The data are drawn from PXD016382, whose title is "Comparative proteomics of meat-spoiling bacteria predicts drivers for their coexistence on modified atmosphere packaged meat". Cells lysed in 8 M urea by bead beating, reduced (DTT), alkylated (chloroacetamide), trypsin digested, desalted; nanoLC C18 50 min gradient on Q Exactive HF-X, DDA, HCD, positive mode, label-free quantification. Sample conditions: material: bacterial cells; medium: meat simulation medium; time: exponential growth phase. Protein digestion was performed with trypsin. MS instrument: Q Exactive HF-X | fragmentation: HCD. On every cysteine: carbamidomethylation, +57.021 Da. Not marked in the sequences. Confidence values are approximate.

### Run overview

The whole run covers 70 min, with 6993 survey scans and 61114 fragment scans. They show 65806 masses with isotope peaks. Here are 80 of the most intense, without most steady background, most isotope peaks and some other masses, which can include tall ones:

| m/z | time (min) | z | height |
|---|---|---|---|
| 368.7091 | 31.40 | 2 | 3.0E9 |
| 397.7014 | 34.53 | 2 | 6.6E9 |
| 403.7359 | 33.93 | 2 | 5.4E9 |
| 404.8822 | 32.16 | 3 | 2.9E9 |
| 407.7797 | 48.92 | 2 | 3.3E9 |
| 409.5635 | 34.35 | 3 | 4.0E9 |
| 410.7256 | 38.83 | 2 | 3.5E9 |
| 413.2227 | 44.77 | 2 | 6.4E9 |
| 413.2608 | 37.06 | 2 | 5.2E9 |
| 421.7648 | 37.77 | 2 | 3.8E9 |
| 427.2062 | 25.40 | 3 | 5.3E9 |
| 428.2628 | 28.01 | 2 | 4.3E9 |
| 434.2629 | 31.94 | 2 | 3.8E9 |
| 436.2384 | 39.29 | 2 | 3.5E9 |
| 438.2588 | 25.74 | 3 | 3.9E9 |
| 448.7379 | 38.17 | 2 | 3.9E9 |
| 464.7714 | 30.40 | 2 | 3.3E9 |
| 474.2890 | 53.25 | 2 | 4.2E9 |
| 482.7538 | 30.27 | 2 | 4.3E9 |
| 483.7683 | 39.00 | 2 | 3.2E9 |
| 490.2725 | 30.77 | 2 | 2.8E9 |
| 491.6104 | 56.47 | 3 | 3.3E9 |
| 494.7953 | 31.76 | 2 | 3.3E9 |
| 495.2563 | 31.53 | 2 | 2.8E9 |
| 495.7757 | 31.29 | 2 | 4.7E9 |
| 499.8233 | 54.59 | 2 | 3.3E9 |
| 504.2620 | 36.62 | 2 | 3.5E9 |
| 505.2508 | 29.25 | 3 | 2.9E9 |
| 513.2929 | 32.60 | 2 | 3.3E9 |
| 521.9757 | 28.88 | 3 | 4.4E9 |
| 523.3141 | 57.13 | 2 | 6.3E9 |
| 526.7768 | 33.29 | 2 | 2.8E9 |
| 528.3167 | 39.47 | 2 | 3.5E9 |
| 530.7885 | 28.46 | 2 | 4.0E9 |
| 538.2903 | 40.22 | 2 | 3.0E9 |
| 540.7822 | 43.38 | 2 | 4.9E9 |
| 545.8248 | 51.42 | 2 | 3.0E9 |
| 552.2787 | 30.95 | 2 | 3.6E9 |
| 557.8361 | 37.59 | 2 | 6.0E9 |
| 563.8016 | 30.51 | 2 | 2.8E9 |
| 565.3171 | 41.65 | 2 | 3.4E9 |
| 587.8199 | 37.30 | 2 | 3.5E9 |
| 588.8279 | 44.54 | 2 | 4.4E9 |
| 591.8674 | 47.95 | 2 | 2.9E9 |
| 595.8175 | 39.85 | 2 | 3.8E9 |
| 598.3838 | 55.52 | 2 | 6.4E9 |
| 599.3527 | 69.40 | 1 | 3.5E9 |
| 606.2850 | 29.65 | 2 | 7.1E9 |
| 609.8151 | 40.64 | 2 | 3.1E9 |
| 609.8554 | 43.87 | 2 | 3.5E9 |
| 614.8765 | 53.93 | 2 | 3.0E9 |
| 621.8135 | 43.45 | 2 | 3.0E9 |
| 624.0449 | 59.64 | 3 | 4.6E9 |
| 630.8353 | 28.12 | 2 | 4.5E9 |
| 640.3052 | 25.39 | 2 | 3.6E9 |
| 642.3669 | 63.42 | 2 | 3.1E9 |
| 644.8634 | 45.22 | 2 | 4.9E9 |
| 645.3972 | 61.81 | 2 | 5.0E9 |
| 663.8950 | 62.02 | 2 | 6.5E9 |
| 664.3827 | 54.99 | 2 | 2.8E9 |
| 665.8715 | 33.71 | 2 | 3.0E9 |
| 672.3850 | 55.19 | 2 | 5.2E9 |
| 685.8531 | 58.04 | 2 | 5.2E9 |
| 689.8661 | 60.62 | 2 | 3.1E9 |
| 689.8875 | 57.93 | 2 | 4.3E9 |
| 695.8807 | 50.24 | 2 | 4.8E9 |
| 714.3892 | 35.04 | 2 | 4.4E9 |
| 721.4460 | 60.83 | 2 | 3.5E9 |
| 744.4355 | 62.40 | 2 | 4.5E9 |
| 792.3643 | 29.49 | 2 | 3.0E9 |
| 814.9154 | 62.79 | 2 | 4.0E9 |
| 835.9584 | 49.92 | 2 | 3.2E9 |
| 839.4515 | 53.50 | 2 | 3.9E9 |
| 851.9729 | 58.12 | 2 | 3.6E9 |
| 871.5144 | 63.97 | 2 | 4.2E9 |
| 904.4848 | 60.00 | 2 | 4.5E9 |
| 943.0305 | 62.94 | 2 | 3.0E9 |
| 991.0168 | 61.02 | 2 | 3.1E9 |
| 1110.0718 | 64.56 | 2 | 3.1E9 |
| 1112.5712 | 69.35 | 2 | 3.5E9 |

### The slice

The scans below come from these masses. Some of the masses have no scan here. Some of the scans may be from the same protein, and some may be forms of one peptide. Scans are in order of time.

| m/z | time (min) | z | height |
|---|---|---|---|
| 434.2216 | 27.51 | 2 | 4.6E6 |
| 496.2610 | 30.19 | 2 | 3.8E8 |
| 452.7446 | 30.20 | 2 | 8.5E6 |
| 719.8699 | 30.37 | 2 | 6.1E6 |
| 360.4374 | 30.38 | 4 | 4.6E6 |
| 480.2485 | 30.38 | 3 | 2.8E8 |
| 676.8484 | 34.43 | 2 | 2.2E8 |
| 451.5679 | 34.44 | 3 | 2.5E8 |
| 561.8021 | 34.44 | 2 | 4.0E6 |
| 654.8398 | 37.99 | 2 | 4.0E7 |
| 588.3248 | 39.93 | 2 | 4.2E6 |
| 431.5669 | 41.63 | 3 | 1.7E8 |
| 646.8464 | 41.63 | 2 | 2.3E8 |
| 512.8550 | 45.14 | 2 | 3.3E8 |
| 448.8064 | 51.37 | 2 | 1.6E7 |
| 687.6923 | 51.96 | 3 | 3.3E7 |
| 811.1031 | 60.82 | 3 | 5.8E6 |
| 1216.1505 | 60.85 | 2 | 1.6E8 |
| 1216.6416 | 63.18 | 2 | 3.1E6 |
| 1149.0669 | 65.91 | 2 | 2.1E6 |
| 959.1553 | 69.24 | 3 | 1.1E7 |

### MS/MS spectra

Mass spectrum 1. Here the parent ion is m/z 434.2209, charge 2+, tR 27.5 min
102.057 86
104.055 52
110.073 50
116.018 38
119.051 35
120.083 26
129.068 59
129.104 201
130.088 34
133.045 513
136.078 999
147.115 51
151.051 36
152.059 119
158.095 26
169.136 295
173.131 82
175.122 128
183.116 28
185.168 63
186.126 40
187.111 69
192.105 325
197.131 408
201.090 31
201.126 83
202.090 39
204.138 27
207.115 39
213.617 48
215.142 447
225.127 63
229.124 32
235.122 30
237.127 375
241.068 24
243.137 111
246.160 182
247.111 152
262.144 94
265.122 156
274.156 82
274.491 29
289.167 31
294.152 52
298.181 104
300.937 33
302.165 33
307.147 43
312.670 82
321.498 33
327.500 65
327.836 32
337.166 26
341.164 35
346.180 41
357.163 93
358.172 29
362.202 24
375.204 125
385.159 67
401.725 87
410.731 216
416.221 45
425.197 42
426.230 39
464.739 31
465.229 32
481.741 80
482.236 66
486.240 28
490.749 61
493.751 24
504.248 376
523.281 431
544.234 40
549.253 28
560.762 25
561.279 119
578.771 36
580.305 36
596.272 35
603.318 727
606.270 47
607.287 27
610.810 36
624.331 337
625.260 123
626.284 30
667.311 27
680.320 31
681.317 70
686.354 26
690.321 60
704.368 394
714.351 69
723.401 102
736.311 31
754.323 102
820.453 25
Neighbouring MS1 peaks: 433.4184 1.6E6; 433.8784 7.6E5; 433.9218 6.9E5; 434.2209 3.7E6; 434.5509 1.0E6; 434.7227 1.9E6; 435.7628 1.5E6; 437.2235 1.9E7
Best hit: YTVEEAR
Match probability: 0.99
Next best: none in contention
Protein: DNA-directed RNA polymerase subunit beta (rpoB, A0A5F0MW99)
Labelled peaks:
E immonium	102.057
Y immonium	136.078
y1-NH3	158.095
y1	175.122
a2	237.127
y2	246.160
b2-H2O	247.111
b2	265.122
y5^2	302.165
b3-H2O	346.180
y3	375.204
y4-H2O	486.240
y4	504.248
y5	603.318
y6-H2O	686.354
y6	704.368

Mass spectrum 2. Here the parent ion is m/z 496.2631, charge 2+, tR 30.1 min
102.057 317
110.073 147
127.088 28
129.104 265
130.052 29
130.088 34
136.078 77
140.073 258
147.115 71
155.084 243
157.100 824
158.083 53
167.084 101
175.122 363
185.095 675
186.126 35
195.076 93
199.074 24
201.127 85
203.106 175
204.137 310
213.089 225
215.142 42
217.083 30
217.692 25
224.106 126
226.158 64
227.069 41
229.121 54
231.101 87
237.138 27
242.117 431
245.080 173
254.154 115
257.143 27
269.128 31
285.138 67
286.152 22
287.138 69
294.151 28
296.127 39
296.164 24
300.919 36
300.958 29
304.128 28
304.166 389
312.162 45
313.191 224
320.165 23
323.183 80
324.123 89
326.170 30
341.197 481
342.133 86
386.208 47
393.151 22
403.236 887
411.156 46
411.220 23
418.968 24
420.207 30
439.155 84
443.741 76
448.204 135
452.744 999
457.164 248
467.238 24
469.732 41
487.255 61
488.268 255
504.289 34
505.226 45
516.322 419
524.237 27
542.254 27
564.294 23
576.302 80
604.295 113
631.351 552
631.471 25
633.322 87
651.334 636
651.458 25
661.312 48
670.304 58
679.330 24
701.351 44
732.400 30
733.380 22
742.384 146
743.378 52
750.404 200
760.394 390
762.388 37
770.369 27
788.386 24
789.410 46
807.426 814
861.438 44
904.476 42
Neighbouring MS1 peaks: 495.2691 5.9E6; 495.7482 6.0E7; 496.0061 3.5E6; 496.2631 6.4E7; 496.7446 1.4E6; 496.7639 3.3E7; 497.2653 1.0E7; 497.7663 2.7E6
Best hit: SPGVYFHGK
Match probability: 0.99
Next best: none in contention
Protein: DNA-directed RNA polymerase subunit beta (rpoB, A0A5F0MW99)
Labelled peaks:
H immonium	110.073
internal PG-CO	127.088
y1-H2O	129.104
y1-NH3	130.088
Y immonium	136.078
y1	147.115
internal PG	155.084
a2	157.100
b2-H2O	167.084
b2	185.095
y2-H2O	186.126
y2	204.137
b3-H2O	224.106
b3	242.117
internal PGV	254.154
internal FH-CO	257.143
internal FH	285.138
internal GVY	320.165
y5^2	326.170
y3	341.197
internal YFH	448.204
y8^2	452.744
internal GVYF	467.238
precursor-H2O^2	487.255
y4	488.268
internal YFHG	505.226
y5	651.334
internal PGVYFH	701.351
y6-NH3	733.380
y6	750.404
b7-H2O	770.369
b7	788.386
y7	807.426
y8	904.476

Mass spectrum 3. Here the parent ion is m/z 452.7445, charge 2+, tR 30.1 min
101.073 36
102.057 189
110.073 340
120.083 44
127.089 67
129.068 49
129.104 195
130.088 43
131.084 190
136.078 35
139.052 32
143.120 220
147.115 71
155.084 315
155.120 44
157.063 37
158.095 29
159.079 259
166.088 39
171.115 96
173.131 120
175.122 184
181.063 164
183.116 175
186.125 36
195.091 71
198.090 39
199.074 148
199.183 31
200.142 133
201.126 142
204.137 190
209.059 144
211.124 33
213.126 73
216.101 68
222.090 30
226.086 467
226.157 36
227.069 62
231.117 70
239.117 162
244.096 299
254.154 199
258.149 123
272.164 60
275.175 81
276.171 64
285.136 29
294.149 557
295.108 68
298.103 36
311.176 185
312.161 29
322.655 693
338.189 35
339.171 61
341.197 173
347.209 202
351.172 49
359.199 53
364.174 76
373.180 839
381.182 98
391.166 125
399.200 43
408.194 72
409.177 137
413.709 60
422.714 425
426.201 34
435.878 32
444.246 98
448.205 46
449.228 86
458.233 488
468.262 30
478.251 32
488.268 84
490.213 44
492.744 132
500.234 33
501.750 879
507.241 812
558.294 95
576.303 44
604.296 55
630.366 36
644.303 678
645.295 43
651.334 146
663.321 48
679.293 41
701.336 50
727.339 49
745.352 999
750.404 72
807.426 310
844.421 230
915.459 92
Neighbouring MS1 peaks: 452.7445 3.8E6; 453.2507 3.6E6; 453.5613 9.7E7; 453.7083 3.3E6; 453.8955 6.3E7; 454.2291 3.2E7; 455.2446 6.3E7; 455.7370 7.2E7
Against scan 2, the neutral mass is about 87.04 Da lighter. The two peak together, so the shorter may have broken off the longer in the ion source. The peaks in common include that scan's y1, y2, y3, y4, y5, y6 and y7. Moved by the same mass: that scan's b3 to 155.084 (b2 here).
Best hit: PGVYFHGK
Match probability: 0.90
Next best: none in contention
Protein: DNA-directed RNA polymerase subunit beta (rpoB, A0A5F0MW99)
Labelled peaks:
H immonium	110.073
F immonium	120.083
a2	127.089
y1-H2O	129.104
y1-NH3	130.088
Y immonium	136.078
y1	147.115
b2	155.084
y2-H2O	186.125
y2	204.137
a3	226.157
b3	254.154
y3	341.197
y4	488.268
y5	651.334
y6	750.404
y7	807.426

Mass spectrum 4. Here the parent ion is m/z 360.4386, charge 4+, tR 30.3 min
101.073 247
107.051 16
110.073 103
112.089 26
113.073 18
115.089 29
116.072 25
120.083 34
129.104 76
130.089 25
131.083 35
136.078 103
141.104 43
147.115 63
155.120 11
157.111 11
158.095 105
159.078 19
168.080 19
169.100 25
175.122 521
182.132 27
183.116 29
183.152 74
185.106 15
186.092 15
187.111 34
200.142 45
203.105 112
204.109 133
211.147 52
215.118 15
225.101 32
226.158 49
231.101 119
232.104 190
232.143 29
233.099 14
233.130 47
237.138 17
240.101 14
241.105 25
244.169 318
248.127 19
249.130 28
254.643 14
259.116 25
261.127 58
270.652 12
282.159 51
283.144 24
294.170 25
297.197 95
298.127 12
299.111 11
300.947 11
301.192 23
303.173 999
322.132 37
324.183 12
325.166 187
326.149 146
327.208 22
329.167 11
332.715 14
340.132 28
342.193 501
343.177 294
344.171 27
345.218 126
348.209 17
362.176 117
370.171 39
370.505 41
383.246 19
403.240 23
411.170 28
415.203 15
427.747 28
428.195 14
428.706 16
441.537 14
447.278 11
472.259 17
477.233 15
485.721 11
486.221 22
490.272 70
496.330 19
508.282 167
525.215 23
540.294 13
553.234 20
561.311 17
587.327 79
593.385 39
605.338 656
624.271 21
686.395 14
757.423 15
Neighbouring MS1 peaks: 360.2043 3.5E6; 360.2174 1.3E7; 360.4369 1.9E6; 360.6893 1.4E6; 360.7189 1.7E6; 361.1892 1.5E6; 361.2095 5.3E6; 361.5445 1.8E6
Best hit: SHDANYSAPLHVK
Match probability: 0.90
Next best: none in contention
Protein: DNA-directed RNA polymerase subunit beta (rpoB, A0A5F0MW99)
Labelled peaks:
H immonium	110.073
y1-H2O	129.104
y1-NH3	130.089
Y immonium	136.078
y1	147.115
b2	225.101
y5^2	297.197
y6^2	332.715
b3	340.132
y3	383.246
b4	411.170
y4	496.330
b5	525.215
y5	593.385

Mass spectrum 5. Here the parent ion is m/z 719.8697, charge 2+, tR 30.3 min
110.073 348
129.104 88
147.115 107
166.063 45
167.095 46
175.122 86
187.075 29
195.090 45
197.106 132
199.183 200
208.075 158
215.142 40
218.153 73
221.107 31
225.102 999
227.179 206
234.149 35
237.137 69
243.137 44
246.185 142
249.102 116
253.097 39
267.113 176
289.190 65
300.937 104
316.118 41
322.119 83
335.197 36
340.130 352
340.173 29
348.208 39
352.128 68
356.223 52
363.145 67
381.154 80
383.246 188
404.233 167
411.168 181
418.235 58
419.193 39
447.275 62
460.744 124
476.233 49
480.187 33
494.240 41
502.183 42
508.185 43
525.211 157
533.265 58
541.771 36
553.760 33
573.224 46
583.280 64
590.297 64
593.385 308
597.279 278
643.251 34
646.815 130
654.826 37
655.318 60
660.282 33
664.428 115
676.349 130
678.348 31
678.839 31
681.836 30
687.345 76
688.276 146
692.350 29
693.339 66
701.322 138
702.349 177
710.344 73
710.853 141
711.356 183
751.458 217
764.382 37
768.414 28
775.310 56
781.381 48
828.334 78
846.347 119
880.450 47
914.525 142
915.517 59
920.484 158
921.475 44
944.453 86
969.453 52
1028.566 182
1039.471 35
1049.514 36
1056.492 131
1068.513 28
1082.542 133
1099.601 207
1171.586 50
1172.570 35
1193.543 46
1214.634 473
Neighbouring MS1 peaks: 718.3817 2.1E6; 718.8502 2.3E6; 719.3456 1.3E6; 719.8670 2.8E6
Same neutral mass as scan 4, at another charge and at about the same time. The peaks in common include that scan's b2, b3, b4, b5, y1, y3 and y5.
Best hit: SHDANYSAPLHVK
Match probability: 0.99
Next best: none in contention
Protein: DNA-directed RNA polymerase subunit beta (rpoB, A0A5F0MW99)
Labelled peaks:
H immonium	110.073
y1-H2O	129.104
y1	147.115
internal DA	187.075
a2	197.106
b2	225.102
internal HV	237.137
y2	246.185
internal HD	253.097
b3-H2O	322.119
b3	340.130
internal PLH	348.208
y3	383.246
b4	411.168
internal PLHV	447.275
b5-NH3	508.185
b5	525.211
y5	593.385
b11^2	597.279
b12^2	646.815
a6	660.282
y6	664.428
y12^2	676.349
b6	688.276
precursor-NH3^2	711.356
y7	751.458
b7	775.310
b8-H2O	828.334
b8	846.347
y8	914.525
y9	1028.566
b10-NH3	1039.471
b10	1056.492
y10	1099.601
b11	1193.543
y11	1214.634

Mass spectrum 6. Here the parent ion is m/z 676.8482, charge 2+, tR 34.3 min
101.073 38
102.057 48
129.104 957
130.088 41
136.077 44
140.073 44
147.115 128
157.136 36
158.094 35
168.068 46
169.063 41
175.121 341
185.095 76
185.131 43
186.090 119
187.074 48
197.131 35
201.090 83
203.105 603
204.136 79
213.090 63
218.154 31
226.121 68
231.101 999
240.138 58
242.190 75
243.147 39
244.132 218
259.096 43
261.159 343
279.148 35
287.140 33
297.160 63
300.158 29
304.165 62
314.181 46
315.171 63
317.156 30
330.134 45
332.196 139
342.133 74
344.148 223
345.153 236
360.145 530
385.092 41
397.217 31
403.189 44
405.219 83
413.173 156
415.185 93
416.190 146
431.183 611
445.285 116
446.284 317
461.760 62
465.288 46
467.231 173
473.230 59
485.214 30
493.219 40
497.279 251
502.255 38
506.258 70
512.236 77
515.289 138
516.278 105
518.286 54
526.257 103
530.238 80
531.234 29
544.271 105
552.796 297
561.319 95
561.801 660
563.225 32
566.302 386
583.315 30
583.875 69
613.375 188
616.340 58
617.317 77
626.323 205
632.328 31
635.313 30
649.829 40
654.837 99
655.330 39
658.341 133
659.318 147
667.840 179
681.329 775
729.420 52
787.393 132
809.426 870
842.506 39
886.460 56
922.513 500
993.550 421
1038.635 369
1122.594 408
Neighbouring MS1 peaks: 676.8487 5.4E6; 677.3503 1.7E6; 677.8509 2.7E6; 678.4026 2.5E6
Best hit: TEEALKDVYER
Match probability: 0.99
Next best: none in contention
Protein: DNA-directed RNA polymerase subunit beta (rpoB, A0A5F0MW99)
Labelled peaks:
E immonium	102.057
Y immonium	136.077
internal AL-CO	157.136
y1-NH3	158.094
y1	175.121
internal AL	185.131
internal EA	201.090
a2	203.105
b2-H2O	213.090
b2	231.101
internal LK	242.190
internal KD	244.132
internal EE	259.096
y2-NH3	287.140
y2	304.165
internal EEA	330.134
b3-H2O	342.133
b3	360.145
a4	403.189
y6^2	405.219
b4-H2O	413.173
b4	431.183
y7^2	461.760
y3	467.231
y8^2	497.279
b5-H2O	526.257
b5	544.271
y9-H2O^2	552.796
y9^2	561.801
y4	566.302
y10-H2O^2	617.317
y10^2	626.323
precursor-H2O^2	667.840
y5	681.329
b7	787.393
y6	809.426
b8	886.460
y7	922.513
y8	993.550
y9	1122.594

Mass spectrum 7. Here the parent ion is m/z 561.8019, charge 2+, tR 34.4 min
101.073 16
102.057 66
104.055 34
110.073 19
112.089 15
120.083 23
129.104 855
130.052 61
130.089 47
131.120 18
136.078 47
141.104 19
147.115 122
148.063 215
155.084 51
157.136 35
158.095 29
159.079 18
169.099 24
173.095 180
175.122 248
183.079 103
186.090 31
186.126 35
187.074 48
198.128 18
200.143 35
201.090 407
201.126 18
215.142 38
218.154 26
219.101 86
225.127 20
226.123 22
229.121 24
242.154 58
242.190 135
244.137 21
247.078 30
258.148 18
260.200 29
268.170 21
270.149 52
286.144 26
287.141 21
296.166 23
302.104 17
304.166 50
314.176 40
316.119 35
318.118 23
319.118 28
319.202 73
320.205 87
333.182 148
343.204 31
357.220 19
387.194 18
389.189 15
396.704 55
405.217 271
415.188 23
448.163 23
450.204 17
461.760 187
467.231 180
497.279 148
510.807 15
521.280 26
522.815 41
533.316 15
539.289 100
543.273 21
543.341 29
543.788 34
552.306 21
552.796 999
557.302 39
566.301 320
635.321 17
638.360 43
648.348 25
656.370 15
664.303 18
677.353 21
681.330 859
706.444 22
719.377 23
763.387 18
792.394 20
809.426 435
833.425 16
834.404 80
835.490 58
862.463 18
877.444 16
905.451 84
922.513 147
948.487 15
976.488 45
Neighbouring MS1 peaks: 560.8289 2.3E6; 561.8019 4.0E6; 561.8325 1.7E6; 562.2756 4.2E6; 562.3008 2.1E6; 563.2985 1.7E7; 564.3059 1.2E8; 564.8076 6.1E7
Against scan 6, this peptide measures about 230.09 Da lighter. The two peak together, so the shorter may have broken off the longer in the ion source. The peaks in common include scan 6's y3, y4, y5, y6, y6^2, y7, y7^2 and y8^2. Moved by the same mass: that scan's b4 to 201.090 (b2 here), b5 to 314.176 (b3 here), b7 to 557.302 (b5 here), b8 to 656.370 (b6 here).
Best hit: EALKDVYER
Match probability: 0.99
Next best: none in contention
Protein: DNA-directed RNA polymerase subunit beta (rpoB, A0A5F0MW99)
Labelled peaks:
a1	102.057
R-NH3 immonium	112.089
Y immonium	136.078
y1-NH3	158.095
a2	173.095
y1	175.122
b2-H2O	183.079
b2	201.090
internal LK	242.190
b5-H2O^2	270.149
y2-NH3	287.141
b3-H2O	296.166
y2	304.166
b3	314.176
internal KDV	343.204
internal LKD	357.220
y6-NH3^2	396.704
y6^2	405.217
y3-NH3	450.204
y7^2	461.760
y3	467.231
y8^2	497.279
b5-H2O	539.289
precursor-H2O^2	552.796
b5	557.302
y4	566.301
b6-H2O	638.360
b6	656.370
y5-NH3	664.303
y5	681.330
y6-NH3	792.394
y6	809.426
y7	922.513
b8	948.487

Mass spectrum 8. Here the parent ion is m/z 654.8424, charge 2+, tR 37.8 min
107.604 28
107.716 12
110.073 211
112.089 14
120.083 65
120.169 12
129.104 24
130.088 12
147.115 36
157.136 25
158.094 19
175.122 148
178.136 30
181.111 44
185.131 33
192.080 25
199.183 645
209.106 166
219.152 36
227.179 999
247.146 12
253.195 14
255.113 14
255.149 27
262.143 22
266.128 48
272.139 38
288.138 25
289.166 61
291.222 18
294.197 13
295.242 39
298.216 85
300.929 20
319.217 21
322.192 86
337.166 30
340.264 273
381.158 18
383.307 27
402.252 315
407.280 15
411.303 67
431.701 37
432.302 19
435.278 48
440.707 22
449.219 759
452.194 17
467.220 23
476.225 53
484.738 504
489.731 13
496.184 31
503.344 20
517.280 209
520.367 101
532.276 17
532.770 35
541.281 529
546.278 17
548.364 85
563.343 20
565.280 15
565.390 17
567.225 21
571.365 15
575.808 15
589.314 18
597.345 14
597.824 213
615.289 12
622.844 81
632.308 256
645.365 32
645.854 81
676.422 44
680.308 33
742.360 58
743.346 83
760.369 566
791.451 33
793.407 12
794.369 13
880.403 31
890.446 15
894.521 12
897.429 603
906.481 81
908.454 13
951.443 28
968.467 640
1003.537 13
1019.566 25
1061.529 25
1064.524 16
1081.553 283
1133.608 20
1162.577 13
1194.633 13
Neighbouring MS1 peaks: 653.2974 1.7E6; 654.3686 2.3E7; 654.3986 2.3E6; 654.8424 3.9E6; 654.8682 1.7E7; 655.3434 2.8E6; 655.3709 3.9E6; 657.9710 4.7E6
Best hit: GTFLDRPM(ox)IDK
Match probability: 0.55
Next best: none in contention
Protein: DNA-directed RNA polymerase subunit beta (rpoB, A0A5F0MW99), if the peptide is right
Labelled peaks:
R-NH3 immonium	112.089
F immonium	120.083
y1-H2O	129.104
y1-NH3	130.088
y1	147.115
y2	262.143
b3-H2O	288.138
y9^2	575.808
precursor-CH4SO^2	622.844
y7	890.446
y8	1003.537
b10	1162.577

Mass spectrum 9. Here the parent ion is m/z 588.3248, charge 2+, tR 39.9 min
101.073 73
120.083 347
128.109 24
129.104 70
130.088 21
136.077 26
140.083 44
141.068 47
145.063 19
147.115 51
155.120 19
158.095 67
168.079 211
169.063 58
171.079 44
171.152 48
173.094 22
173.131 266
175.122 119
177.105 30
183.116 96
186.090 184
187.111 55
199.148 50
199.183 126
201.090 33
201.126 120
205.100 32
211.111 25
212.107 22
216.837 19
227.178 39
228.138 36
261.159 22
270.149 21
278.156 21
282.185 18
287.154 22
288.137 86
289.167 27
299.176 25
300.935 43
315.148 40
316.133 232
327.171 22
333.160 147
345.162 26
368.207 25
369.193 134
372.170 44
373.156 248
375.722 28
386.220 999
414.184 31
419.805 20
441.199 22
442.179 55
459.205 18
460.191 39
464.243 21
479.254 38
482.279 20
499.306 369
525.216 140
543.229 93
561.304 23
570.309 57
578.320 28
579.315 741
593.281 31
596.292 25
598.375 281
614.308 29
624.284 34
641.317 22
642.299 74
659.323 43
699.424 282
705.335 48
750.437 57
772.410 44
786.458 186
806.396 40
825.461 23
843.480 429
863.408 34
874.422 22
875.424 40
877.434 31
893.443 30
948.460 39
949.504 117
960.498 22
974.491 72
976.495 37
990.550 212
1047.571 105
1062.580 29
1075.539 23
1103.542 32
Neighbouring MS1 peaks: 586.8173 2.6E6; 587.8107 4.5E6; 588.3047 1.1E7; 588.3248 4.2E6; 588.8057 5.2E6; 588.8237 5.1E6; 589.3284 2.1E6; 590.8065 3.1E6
Best hit: QGFGSTVIPNR
Match probability: 0.90
Next best: none in contention
Protein: DNA-directed RNA polymerase subunit beta (rpoB, A0A5F0MW99)
Labelled peaks:
a1	101.073
F immonium	120.083
internal GS	145.063
a2	158.095
b2-H2O	168.079
b2-NH3	169.063
internal TV-CO	173.131
y1	175.122
internal GF-CO	177.105
internal TV-H2O	183.116
b2	186.090
internal TV	201.126
internal GF	205.100
internal PN	212.107
y2	289.167
b3-H2O	315.148
b3-NH3	316.133
b3	333.160
y3-H2O	368.207
y3-NH3	369.193
b4-H2O	372.170
b4-NH3	373.156
y3	386.220
b5-H2O	459.205
b5-NH3	460.191
y4-NH3	482.279
y4	499.306
precursor-H2O^2	579.315
y5	598.375
b7-H2O	659.323
y6	699.424
b8-H2O	772.410
y7	786.458
y8	843.480
y9	990.550
y10	1047.571

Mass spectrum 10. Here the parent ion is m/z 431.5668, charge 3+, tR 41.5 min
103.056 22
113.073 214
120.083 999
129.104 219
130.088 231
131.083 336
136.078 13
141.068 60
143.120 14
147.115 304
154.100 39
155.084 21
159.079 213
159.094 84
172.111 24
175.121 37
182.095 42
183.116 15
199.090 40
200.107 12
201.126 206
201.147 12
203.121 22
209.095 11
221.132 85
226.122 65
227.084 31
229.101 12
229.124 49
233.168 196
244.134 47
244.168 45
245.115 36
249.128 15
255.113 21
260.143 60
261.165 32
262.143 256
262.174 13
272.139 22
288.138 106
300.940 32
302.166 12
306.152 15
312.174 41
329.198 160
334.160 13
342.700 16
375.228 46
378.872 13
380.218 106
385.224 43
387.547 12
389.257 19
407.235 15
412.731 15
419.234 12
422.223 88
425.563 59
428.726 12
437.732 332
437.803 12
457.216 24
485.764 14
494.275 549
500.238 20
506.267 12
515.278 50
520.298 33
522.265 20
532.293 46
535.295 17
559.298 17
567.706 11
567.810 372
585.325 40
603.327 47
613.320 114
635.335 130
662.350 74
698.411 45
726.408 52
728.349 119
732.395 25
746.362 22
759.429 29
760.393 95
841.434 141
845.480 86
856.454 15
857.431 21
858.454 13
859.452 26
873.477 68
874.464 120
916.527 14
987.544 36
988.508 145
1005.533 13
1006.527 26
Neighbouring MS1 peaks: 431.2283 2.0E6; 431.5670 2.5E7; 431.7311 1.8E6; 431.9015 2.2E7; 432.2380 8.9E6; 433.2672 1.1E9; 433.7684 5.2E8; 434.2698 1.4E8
Best hit: GTFLDRPMIDK
Match probability: 0.99
Next best: none in contention
Protein: DNA-directed RNA polymerase subunit beta (rpoB, A0A5F0MW99)
Labelled peaks:
F immonium	120.083
y1-H2O	129.104
y1-NH3	130.088
a2	131.083
b2-H2O	141.068
y1	147.115
b2	159.079
internal LD-CO	201.126
internal TF-CO	221.132
internal LD	229.124
internal FL-CO	233.168
y2-H2O	244.134
y2-NH3	245.115
internal TF	249.128
internal FL	261.165
y2	262.143
internal DR	272.139
b3-H2O	288.138
y5^2	302.166
b3	306.152
y3	375.228
y6^2	380.218
internal LDR	385.224
b4	419.234
precursor-H2O^3	425.563
y7-H2O^2	428.726
y7^2	437.732
internal PMID	457.216
y8-NH3^2	485.764
y8^2	494.275
internal DRPM	500.238
y4	506.267
internal FLDR	532.293
y9-NH3^2	559.298
y9^2	567.810
y5	603.327
y6	759.429
y7-H2O	856.454
y7-NH3	857.431
y7	874.464
y8	987.544

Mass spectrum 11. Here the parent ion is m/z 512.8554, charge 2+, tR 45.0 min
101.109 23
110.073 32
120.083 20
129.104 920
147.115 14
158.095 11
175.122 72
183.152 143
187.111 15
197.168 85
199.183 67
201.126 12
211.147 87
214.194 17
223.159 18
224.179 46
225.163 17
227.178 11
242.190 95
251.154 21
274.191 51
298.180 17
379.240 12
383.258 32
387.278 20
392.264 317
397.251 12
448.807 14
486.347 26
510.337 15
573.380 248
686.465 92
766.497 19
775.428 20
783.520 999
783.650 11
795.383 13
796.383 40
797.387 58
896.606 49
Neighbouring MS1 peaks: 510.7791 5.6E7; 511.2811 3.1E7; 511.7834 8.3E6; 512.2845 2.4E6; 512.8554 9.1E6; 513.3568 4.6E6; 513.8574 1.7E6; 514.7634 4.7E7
Best hit: KIPLSVLVR
Match probability: 0.99
Next best: none in contention
Protein: DNA-directed RNA polymerase subunit beta (rpoB, A0A5F0MW99)
Labelled peaks:
a1	101.109
y1-NH3	158.095
y1	175.122
internal IP-CO	183.152
internal SV	187.111
internal LS	201.126
internal IP	211.147
a2	214.194
b2-H2O	224.179
b2-NH3	225.163
b2	242.190
y2	274.191
internal PLS	298.180
y7-H2O^2	383.258
y3	387.278
y7^2	392.264
internal PLSV	397.251
y8^2	448.807
y4	486.347
internal PLSVL	510.337
y5	573.380
y6	686.465
y7-NH3	766.497
y7	783.520
y8	896.606

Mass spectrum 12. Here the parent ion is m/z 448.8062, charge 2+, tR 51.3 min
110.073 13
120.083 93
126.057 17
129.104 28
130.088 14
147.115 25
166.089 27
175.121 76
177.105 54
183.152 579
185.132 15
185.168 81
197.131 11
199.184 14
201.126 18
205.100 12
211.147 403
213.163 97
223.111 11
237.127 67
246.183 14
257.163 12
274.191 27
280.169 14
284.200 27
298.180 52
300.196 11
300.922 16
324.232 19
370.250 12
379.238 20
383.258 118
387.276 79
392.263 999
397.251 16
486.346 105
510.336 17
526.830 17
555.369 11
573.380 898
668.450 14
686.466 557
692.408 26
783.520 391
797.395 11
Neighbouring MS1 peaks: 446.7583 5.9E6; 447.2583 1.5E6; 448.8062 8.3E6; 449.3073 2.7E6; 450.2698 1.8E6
Against scan 11, the neutral mass is about 128.10 Da lighter. Shared peaks include that scan's y1, y2, y3, y4, y5, y6, y7 and y7^2.
Best hit: IPLSVLVR
Match probability: 0.99
Next best: none in contention
Protein: DNA-directed RNA polymerase subunit beta (rpoB, A0A5F0MW99)
Labelled peaks:
y1	175.121
a2	183.152
internal VL-CO	185.168
internal LS	201.126
b2	211.147
internal VL	213.163
y2-NH3	257.163
y2	274.191
internal PLS-H2O	280.169
internal PLS	298.180
internal LSV	300.196
b3	324.232
y3-NH3	370.250
y7-H2O^2	383.258
y3	387.276
y7^2	392.263
internal PLSV	397.251
y4	486.346
b5	510.336
y5-H2O	555.369
y5	573.380
y6-H2O	668.450
y6	686.466
y7	783.520

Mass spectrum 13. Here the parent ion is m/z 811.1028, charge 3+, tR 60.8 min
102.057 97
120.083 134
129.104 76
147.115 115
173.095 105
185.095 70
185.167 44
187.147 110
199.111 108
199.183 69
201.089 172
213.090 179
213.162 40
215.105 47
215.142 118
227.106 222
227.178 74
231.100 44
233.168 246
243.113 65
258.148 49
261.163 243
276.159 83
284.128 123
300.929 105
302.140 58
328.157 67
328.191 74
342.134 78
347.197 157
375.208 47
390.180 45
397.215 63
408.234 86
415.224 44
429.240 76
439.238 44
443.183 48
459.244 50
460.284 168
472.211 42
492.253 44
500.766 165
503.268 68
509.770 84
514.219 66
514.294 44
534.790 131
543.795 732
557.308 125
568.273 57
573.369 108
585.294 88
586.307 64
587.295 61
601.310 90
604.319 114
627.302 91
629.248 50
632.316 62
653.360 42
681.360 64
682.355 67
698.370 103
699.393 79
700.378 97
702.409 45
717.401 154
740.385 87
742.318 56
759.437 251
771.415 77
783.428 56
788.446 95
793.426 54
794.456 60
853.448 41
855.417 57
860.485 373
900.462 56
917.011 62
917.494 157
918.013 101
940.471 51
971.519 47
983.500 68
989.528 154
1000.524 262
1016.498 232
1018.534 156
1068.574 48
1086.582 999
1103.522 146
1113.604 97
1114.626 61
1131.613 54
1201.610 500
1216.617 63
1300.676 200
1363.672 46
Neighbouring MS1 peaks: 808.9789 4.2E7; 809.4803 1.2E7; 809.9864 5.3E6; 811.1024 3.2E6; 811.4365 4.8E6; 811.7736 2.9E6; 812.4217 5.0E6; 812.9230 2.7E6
Best hit: LFNQTLAETLVDPETGEILAEK
Match probability: 0.99
Next best: none in contention
Protein: DNA-directed RNA polymerase subunit beta (rpoB, A0A5F0MW99)
Labelled peaks:
E immonium	102.057
F immonium	120.083
y1-H2O	129.104
y1	147.115
internal AE-CO	173.095
internal DP-CO	185.095
internal LV-CO	185.167
internal TL-CO	187.147
internal PE-CO	199.111
internal IL-CO	199.183
internal AE	201.089
internal DP	213.090
internal LV	213.162
internal VD	215.105
internal TL	215.142
internal PE	227.106
internal IL	227.178
internal ET	231.100
a2	233.168
internal NQ	243.113
y2-H2O	258.148
b2	261.163
y2	276.159
internal AET-H2O	284.128
internal AET	302.140
internal PET	328.157
internal LVD	328.191
internal DPE	342.134
y3	347.197
b3	375.208
internal FNQ	390.180
internal TLAE	415.224
internal TLVD	429.240
internal DPET	443.183
y4	460.284
b4	503.268
internal PETGE	514.219
y10-H2O^2	534.790
y10^2	543.795
y5	573.369
b5-H2O	586.307
b5-NH3	587.295
y11^2	601.310
b5	604.319
b6-H2O	699.393
b6-NH3	700.378
y6	702.409
b6	717.401
y7	759.437
b7-NH3	771.415
b7	788.446
y8	860.485
b8-NH3	900.462
b8	917.494
y9-H2O	971.519
y9	989.528
b9-H2O	1000.524
b9	1018.534
y10-H2O	1068.574
y10	1086.582
b10-H2O	1113.604
b10	1131.613
y11	1201.610
y12	1300.676

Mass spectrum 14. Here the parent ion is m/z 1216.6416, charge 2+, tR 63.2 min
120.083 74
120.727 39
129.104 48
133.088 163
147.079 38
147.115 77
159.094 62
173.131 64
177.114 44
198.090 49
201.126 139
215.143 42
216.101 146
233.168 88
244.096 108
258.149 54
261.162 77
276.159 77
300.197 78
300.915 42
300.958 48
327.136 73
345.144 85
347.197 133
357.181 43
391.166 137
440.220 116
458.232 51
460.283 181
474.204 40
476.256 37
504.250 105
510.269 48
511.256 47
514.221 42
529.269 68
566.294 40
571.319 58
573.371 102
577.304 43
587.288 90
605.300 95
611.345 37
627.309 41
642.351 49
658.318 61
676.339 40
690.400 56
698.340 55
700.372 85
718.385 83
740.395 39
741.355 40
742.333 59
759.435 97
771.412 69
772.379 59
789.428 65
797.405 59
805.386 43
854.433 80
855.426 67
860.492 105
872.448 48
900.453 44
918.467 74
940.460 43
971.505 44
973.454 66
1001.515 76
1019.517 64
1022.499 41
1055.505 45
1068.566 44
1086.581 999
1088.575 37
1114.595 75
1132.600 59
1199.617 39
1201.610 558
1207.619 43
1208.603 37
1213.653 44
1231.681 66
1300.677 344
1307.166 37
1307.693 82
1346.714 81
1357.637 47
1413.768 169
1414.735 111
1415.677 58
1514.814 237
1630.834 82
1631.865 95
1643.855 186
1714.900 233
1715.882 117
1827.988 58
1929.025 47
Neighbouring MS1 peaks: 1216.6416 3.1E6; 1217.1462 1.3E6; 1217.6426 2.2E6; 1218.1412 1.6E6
Relative to scan 13, this peptide measures about 0.98 Da heavier. Shared peaks include scan 13's y3, y4, y5, y7, y8, y10, y11 and y12. Moved by the same mass: scan 13's b4 to 504.250, b5 to 605.300, b6 to 718.385, b7 to 789.428, b8 to 918.467.
Best hit: LFN(deam)QTLAETLVDPETGEILAEK
Match probability: 0.90
Next best: LFNQ(deam)TLAETLVDPETGEILAEK (0.10)
The fragments leave the site open.
Protein: DNA-directed RNA polymerase subunit beta (rpoB, A0A5F0MW99)
Labelled peaks (best match):
F immonium	120.083
y1-H2O	129.104
y1	147.115
internal TL	215.143
internal N(deam)Q-CO	216.101
a2	233.168
internal N(deam)Q	244.096
y2-H2O	258.149
b2	261.162
y2	276.159
internal N(deam)QT-H2O	327.136
internal N(deam)QT	345.144
y3	347.197
internal FN(deam)Q	391.166
internal N(deam)QTL	458.232
y4	460.283
a4	476.256
b4	504.250
internal PETGE	514.221
y5	573.371
a5	577.304
b5-H2O	587.288
b5	605.300
internal PETGEI	627.309
b6-H2O	700.372
b6	718.385
y7	759.435
b7-H2O	771.412
b7	789.428
y8	860.492
b8-H2O	900.453
b8	918.467
y9-H2O	971.505
b9-H2O	1001.515
b9	1019.517
y10-H2O	1068.566
y10	1086.581
b10-H2O	1114.595
b10	1132.600
y11	1201.610
b11-H2O	1213.653
b11	1231.681
y12	1300.677
b12	1346.714
y13	1413.768
y14	1514.814
y15	1643.855
y16	1714.900
y17	1827.988
y18	1929.025

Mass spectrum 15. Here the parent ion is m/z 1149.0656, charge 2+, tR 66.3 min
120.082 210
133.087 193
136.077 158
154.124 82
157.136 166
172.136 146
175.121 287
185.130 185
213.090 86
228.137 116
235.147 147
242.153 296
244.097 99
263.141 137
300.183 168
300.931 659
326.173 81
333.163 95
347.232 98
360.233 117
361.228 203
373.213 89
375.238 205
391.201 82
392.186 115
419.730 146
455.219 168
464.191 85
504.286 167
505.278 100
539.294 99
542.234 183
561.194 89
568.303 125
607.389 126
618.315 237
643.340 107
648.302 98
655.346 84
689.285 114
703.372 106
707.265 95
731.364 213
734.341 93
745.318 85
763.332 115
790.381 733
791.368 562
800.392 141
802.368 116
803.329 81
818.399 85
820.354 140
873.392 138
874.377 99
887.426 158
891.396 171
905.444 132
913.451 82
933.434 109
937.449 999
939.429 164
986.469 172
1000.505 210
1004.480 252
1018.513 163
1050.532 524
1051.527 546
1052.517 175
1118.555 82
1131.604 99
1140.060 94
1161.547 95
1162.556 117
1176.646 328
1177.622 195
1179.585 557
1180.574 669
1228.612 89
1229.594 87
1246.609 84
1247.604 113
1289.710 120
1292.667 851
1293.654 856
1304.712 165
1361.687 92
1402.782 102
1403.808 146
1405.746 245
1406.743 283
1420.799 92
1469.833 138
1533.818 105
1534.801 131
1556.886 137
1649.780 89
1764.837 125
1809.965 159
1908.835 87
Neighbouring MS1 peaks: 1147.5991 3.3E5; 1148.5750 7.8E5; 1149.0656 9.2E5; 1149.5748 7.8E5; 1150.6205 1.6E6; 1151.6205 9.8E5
Best hit: ALGFGSDDQILEIFGDNESLR at M+1
Match probability: 0.40
Next best: ALGFGSDDQILEIFGDN(deam)ESLR (0.35)
Protein: DNA-directed RNA polymerase subunit beta (rpoB, A0A5F0MW99), if the peptide is right
Labelled peaks (best match):
F immonium	120.082
a2	157.136
y1	175.121
b2	185.130
b3	242.153
y3	375.238
y4	504.286
b7	648.302
y12^2	703.372
b8-H2O	745.318
b8	763.332
y7	790.381
b9-H2O	873.392
b9-NH3	874.377
b9	891.396
y8	937.449
b10-H2O	986.469
b10	1004.480
y9	1050.532
y9 iso1	1051.527
precursor-NH3^2	1140.060
y10-NH3	1162.556
y10	1179.585
b12-H2O	1228.612
b12-NH3	1229.594
b12	1246.609
b12 iso1	1247.604
y11	1292.667
y12	1405.746
y12 iso1	1406.743
y13	1533.818

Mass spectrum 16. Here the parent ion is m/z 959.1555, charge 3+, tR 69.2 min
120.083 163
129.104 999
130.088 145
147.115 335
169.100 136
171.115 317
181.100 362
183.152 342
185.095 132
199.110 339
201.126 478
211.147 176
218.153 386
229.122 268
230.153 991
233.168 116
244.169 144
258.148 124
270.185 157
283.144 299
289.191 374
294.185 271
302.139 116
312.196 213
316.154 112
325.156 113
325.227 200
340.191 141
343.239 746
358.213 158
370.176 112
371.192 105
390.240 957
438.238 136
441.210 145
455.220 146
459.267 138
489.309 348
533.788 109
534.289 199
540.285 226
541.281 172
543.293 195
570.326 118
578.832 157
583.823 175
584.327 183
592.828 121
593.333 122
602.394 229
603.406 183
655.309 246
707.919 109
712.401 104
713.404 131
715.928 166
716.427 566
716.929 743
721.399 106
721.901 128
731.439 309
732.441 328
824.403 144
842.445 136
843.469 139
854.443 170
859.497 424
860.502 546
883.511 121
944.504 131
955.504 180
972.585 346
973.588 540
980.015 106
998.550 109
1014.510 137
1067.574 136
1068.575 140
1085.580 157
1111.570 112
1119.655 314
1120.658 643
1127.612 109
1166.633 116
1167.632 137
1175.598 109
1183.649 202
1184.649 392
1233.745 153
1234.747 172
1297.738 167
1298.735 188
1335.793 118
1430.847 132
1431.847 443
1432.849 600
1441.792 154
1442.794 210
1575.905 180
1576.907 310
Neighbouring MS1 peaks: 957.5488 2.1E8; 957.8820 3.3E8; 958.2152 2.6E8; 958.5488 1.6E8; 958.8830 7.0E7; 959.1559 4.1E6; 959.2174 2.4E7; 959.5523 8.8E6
Best hit: DISPIEDFAGNLSLEFIDYQLHNPK
Match probability: 0.90
Next best: none in contention
Protein: DNA-directed RNA polymerase subunit beta (rpoB, A0A5F0MW99)
Labelled peaks:
F immonium	120.083
y1-H2O	129.104
y1-NH3	130.088
y1	147.115
a2	201.126
b2	229.122
y2	244.169
b3	316.154
y3	358.213
y16^2	944.504
y17^2	980.015
y8	1014.510

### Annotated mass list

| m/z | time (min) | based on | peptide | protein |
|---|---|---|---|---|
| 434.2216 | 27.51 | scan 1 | YTVEEAR | rpoB |
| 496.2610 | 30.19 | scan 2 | SPGVYFHGK | rpoB |
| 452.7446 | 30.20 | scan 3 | PGVYFHGK | rpoB |
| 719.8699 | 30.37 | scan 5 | SHDANYSAPLHVK | rpoB |
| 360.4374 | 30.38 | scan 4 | SHDANYSAPLHVK | rpoB |
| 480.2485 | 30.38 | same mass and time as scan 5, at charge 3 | SHDANYSAPLHVK | rpoB |
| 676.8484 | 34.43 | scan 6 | TEEALKDVYER | rpoB |
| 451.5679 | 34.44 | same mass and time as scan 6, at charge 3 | TEEALKDVYER | rpoB |
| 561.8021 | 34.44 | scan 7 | EALKDVYER | rpoB |
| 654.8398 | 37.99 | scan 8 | GTFLDRPM(ox)IDK (uncertain) | rpoB, if the peptide is right |
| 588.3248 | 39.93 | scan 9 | QGFGSTVIPNR | rpoB |
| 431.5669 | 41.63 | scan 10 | GTFLDRPMIDK | rpoB |
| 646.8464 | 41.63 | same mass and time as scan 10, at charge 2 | GTFLDRPMIDK | rpoB |
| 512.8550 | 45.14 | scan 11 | KIPLSVLVR | rpoB |
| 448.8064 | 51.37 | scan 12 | IPLSVLVR | rpoB |
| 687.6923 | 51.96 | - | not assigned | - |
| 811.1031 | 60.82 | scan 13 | LFNQTLAETLVDPETGEILAEK | rpoB |
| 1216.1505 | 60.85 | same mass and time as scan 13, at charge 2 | LFNQTLAETLVDPETGEILAEK | rpoB |
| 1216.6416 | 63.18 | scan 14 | LFN(deam)QTLAETLVDPETGEILAEK (site uncertain) | rpoB |
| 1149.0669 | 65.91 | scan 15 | ALGFGSDDQILEIFGDNESLR at M+1 (only a guess) | rpoB, if the peptide is right |
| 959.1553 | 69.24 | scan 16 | DISPIEDFAGNLSLEFIDYQLHNPK | rpoB |

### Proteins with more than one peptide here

- Scans 1, 2, 3, 4, 5, 6, 7, 9, 10, 11, 12, 13, 14 and 16: 12 peptides of DNA-directed RNA polymerase subunit beta (rpoB, A0A5F0MW99). These scans cover residues 54-98, 144-152, 159-169, 192-200, 237-247 and 293-325 of its 1194 residues. Scans 8 and 15 may belong here too.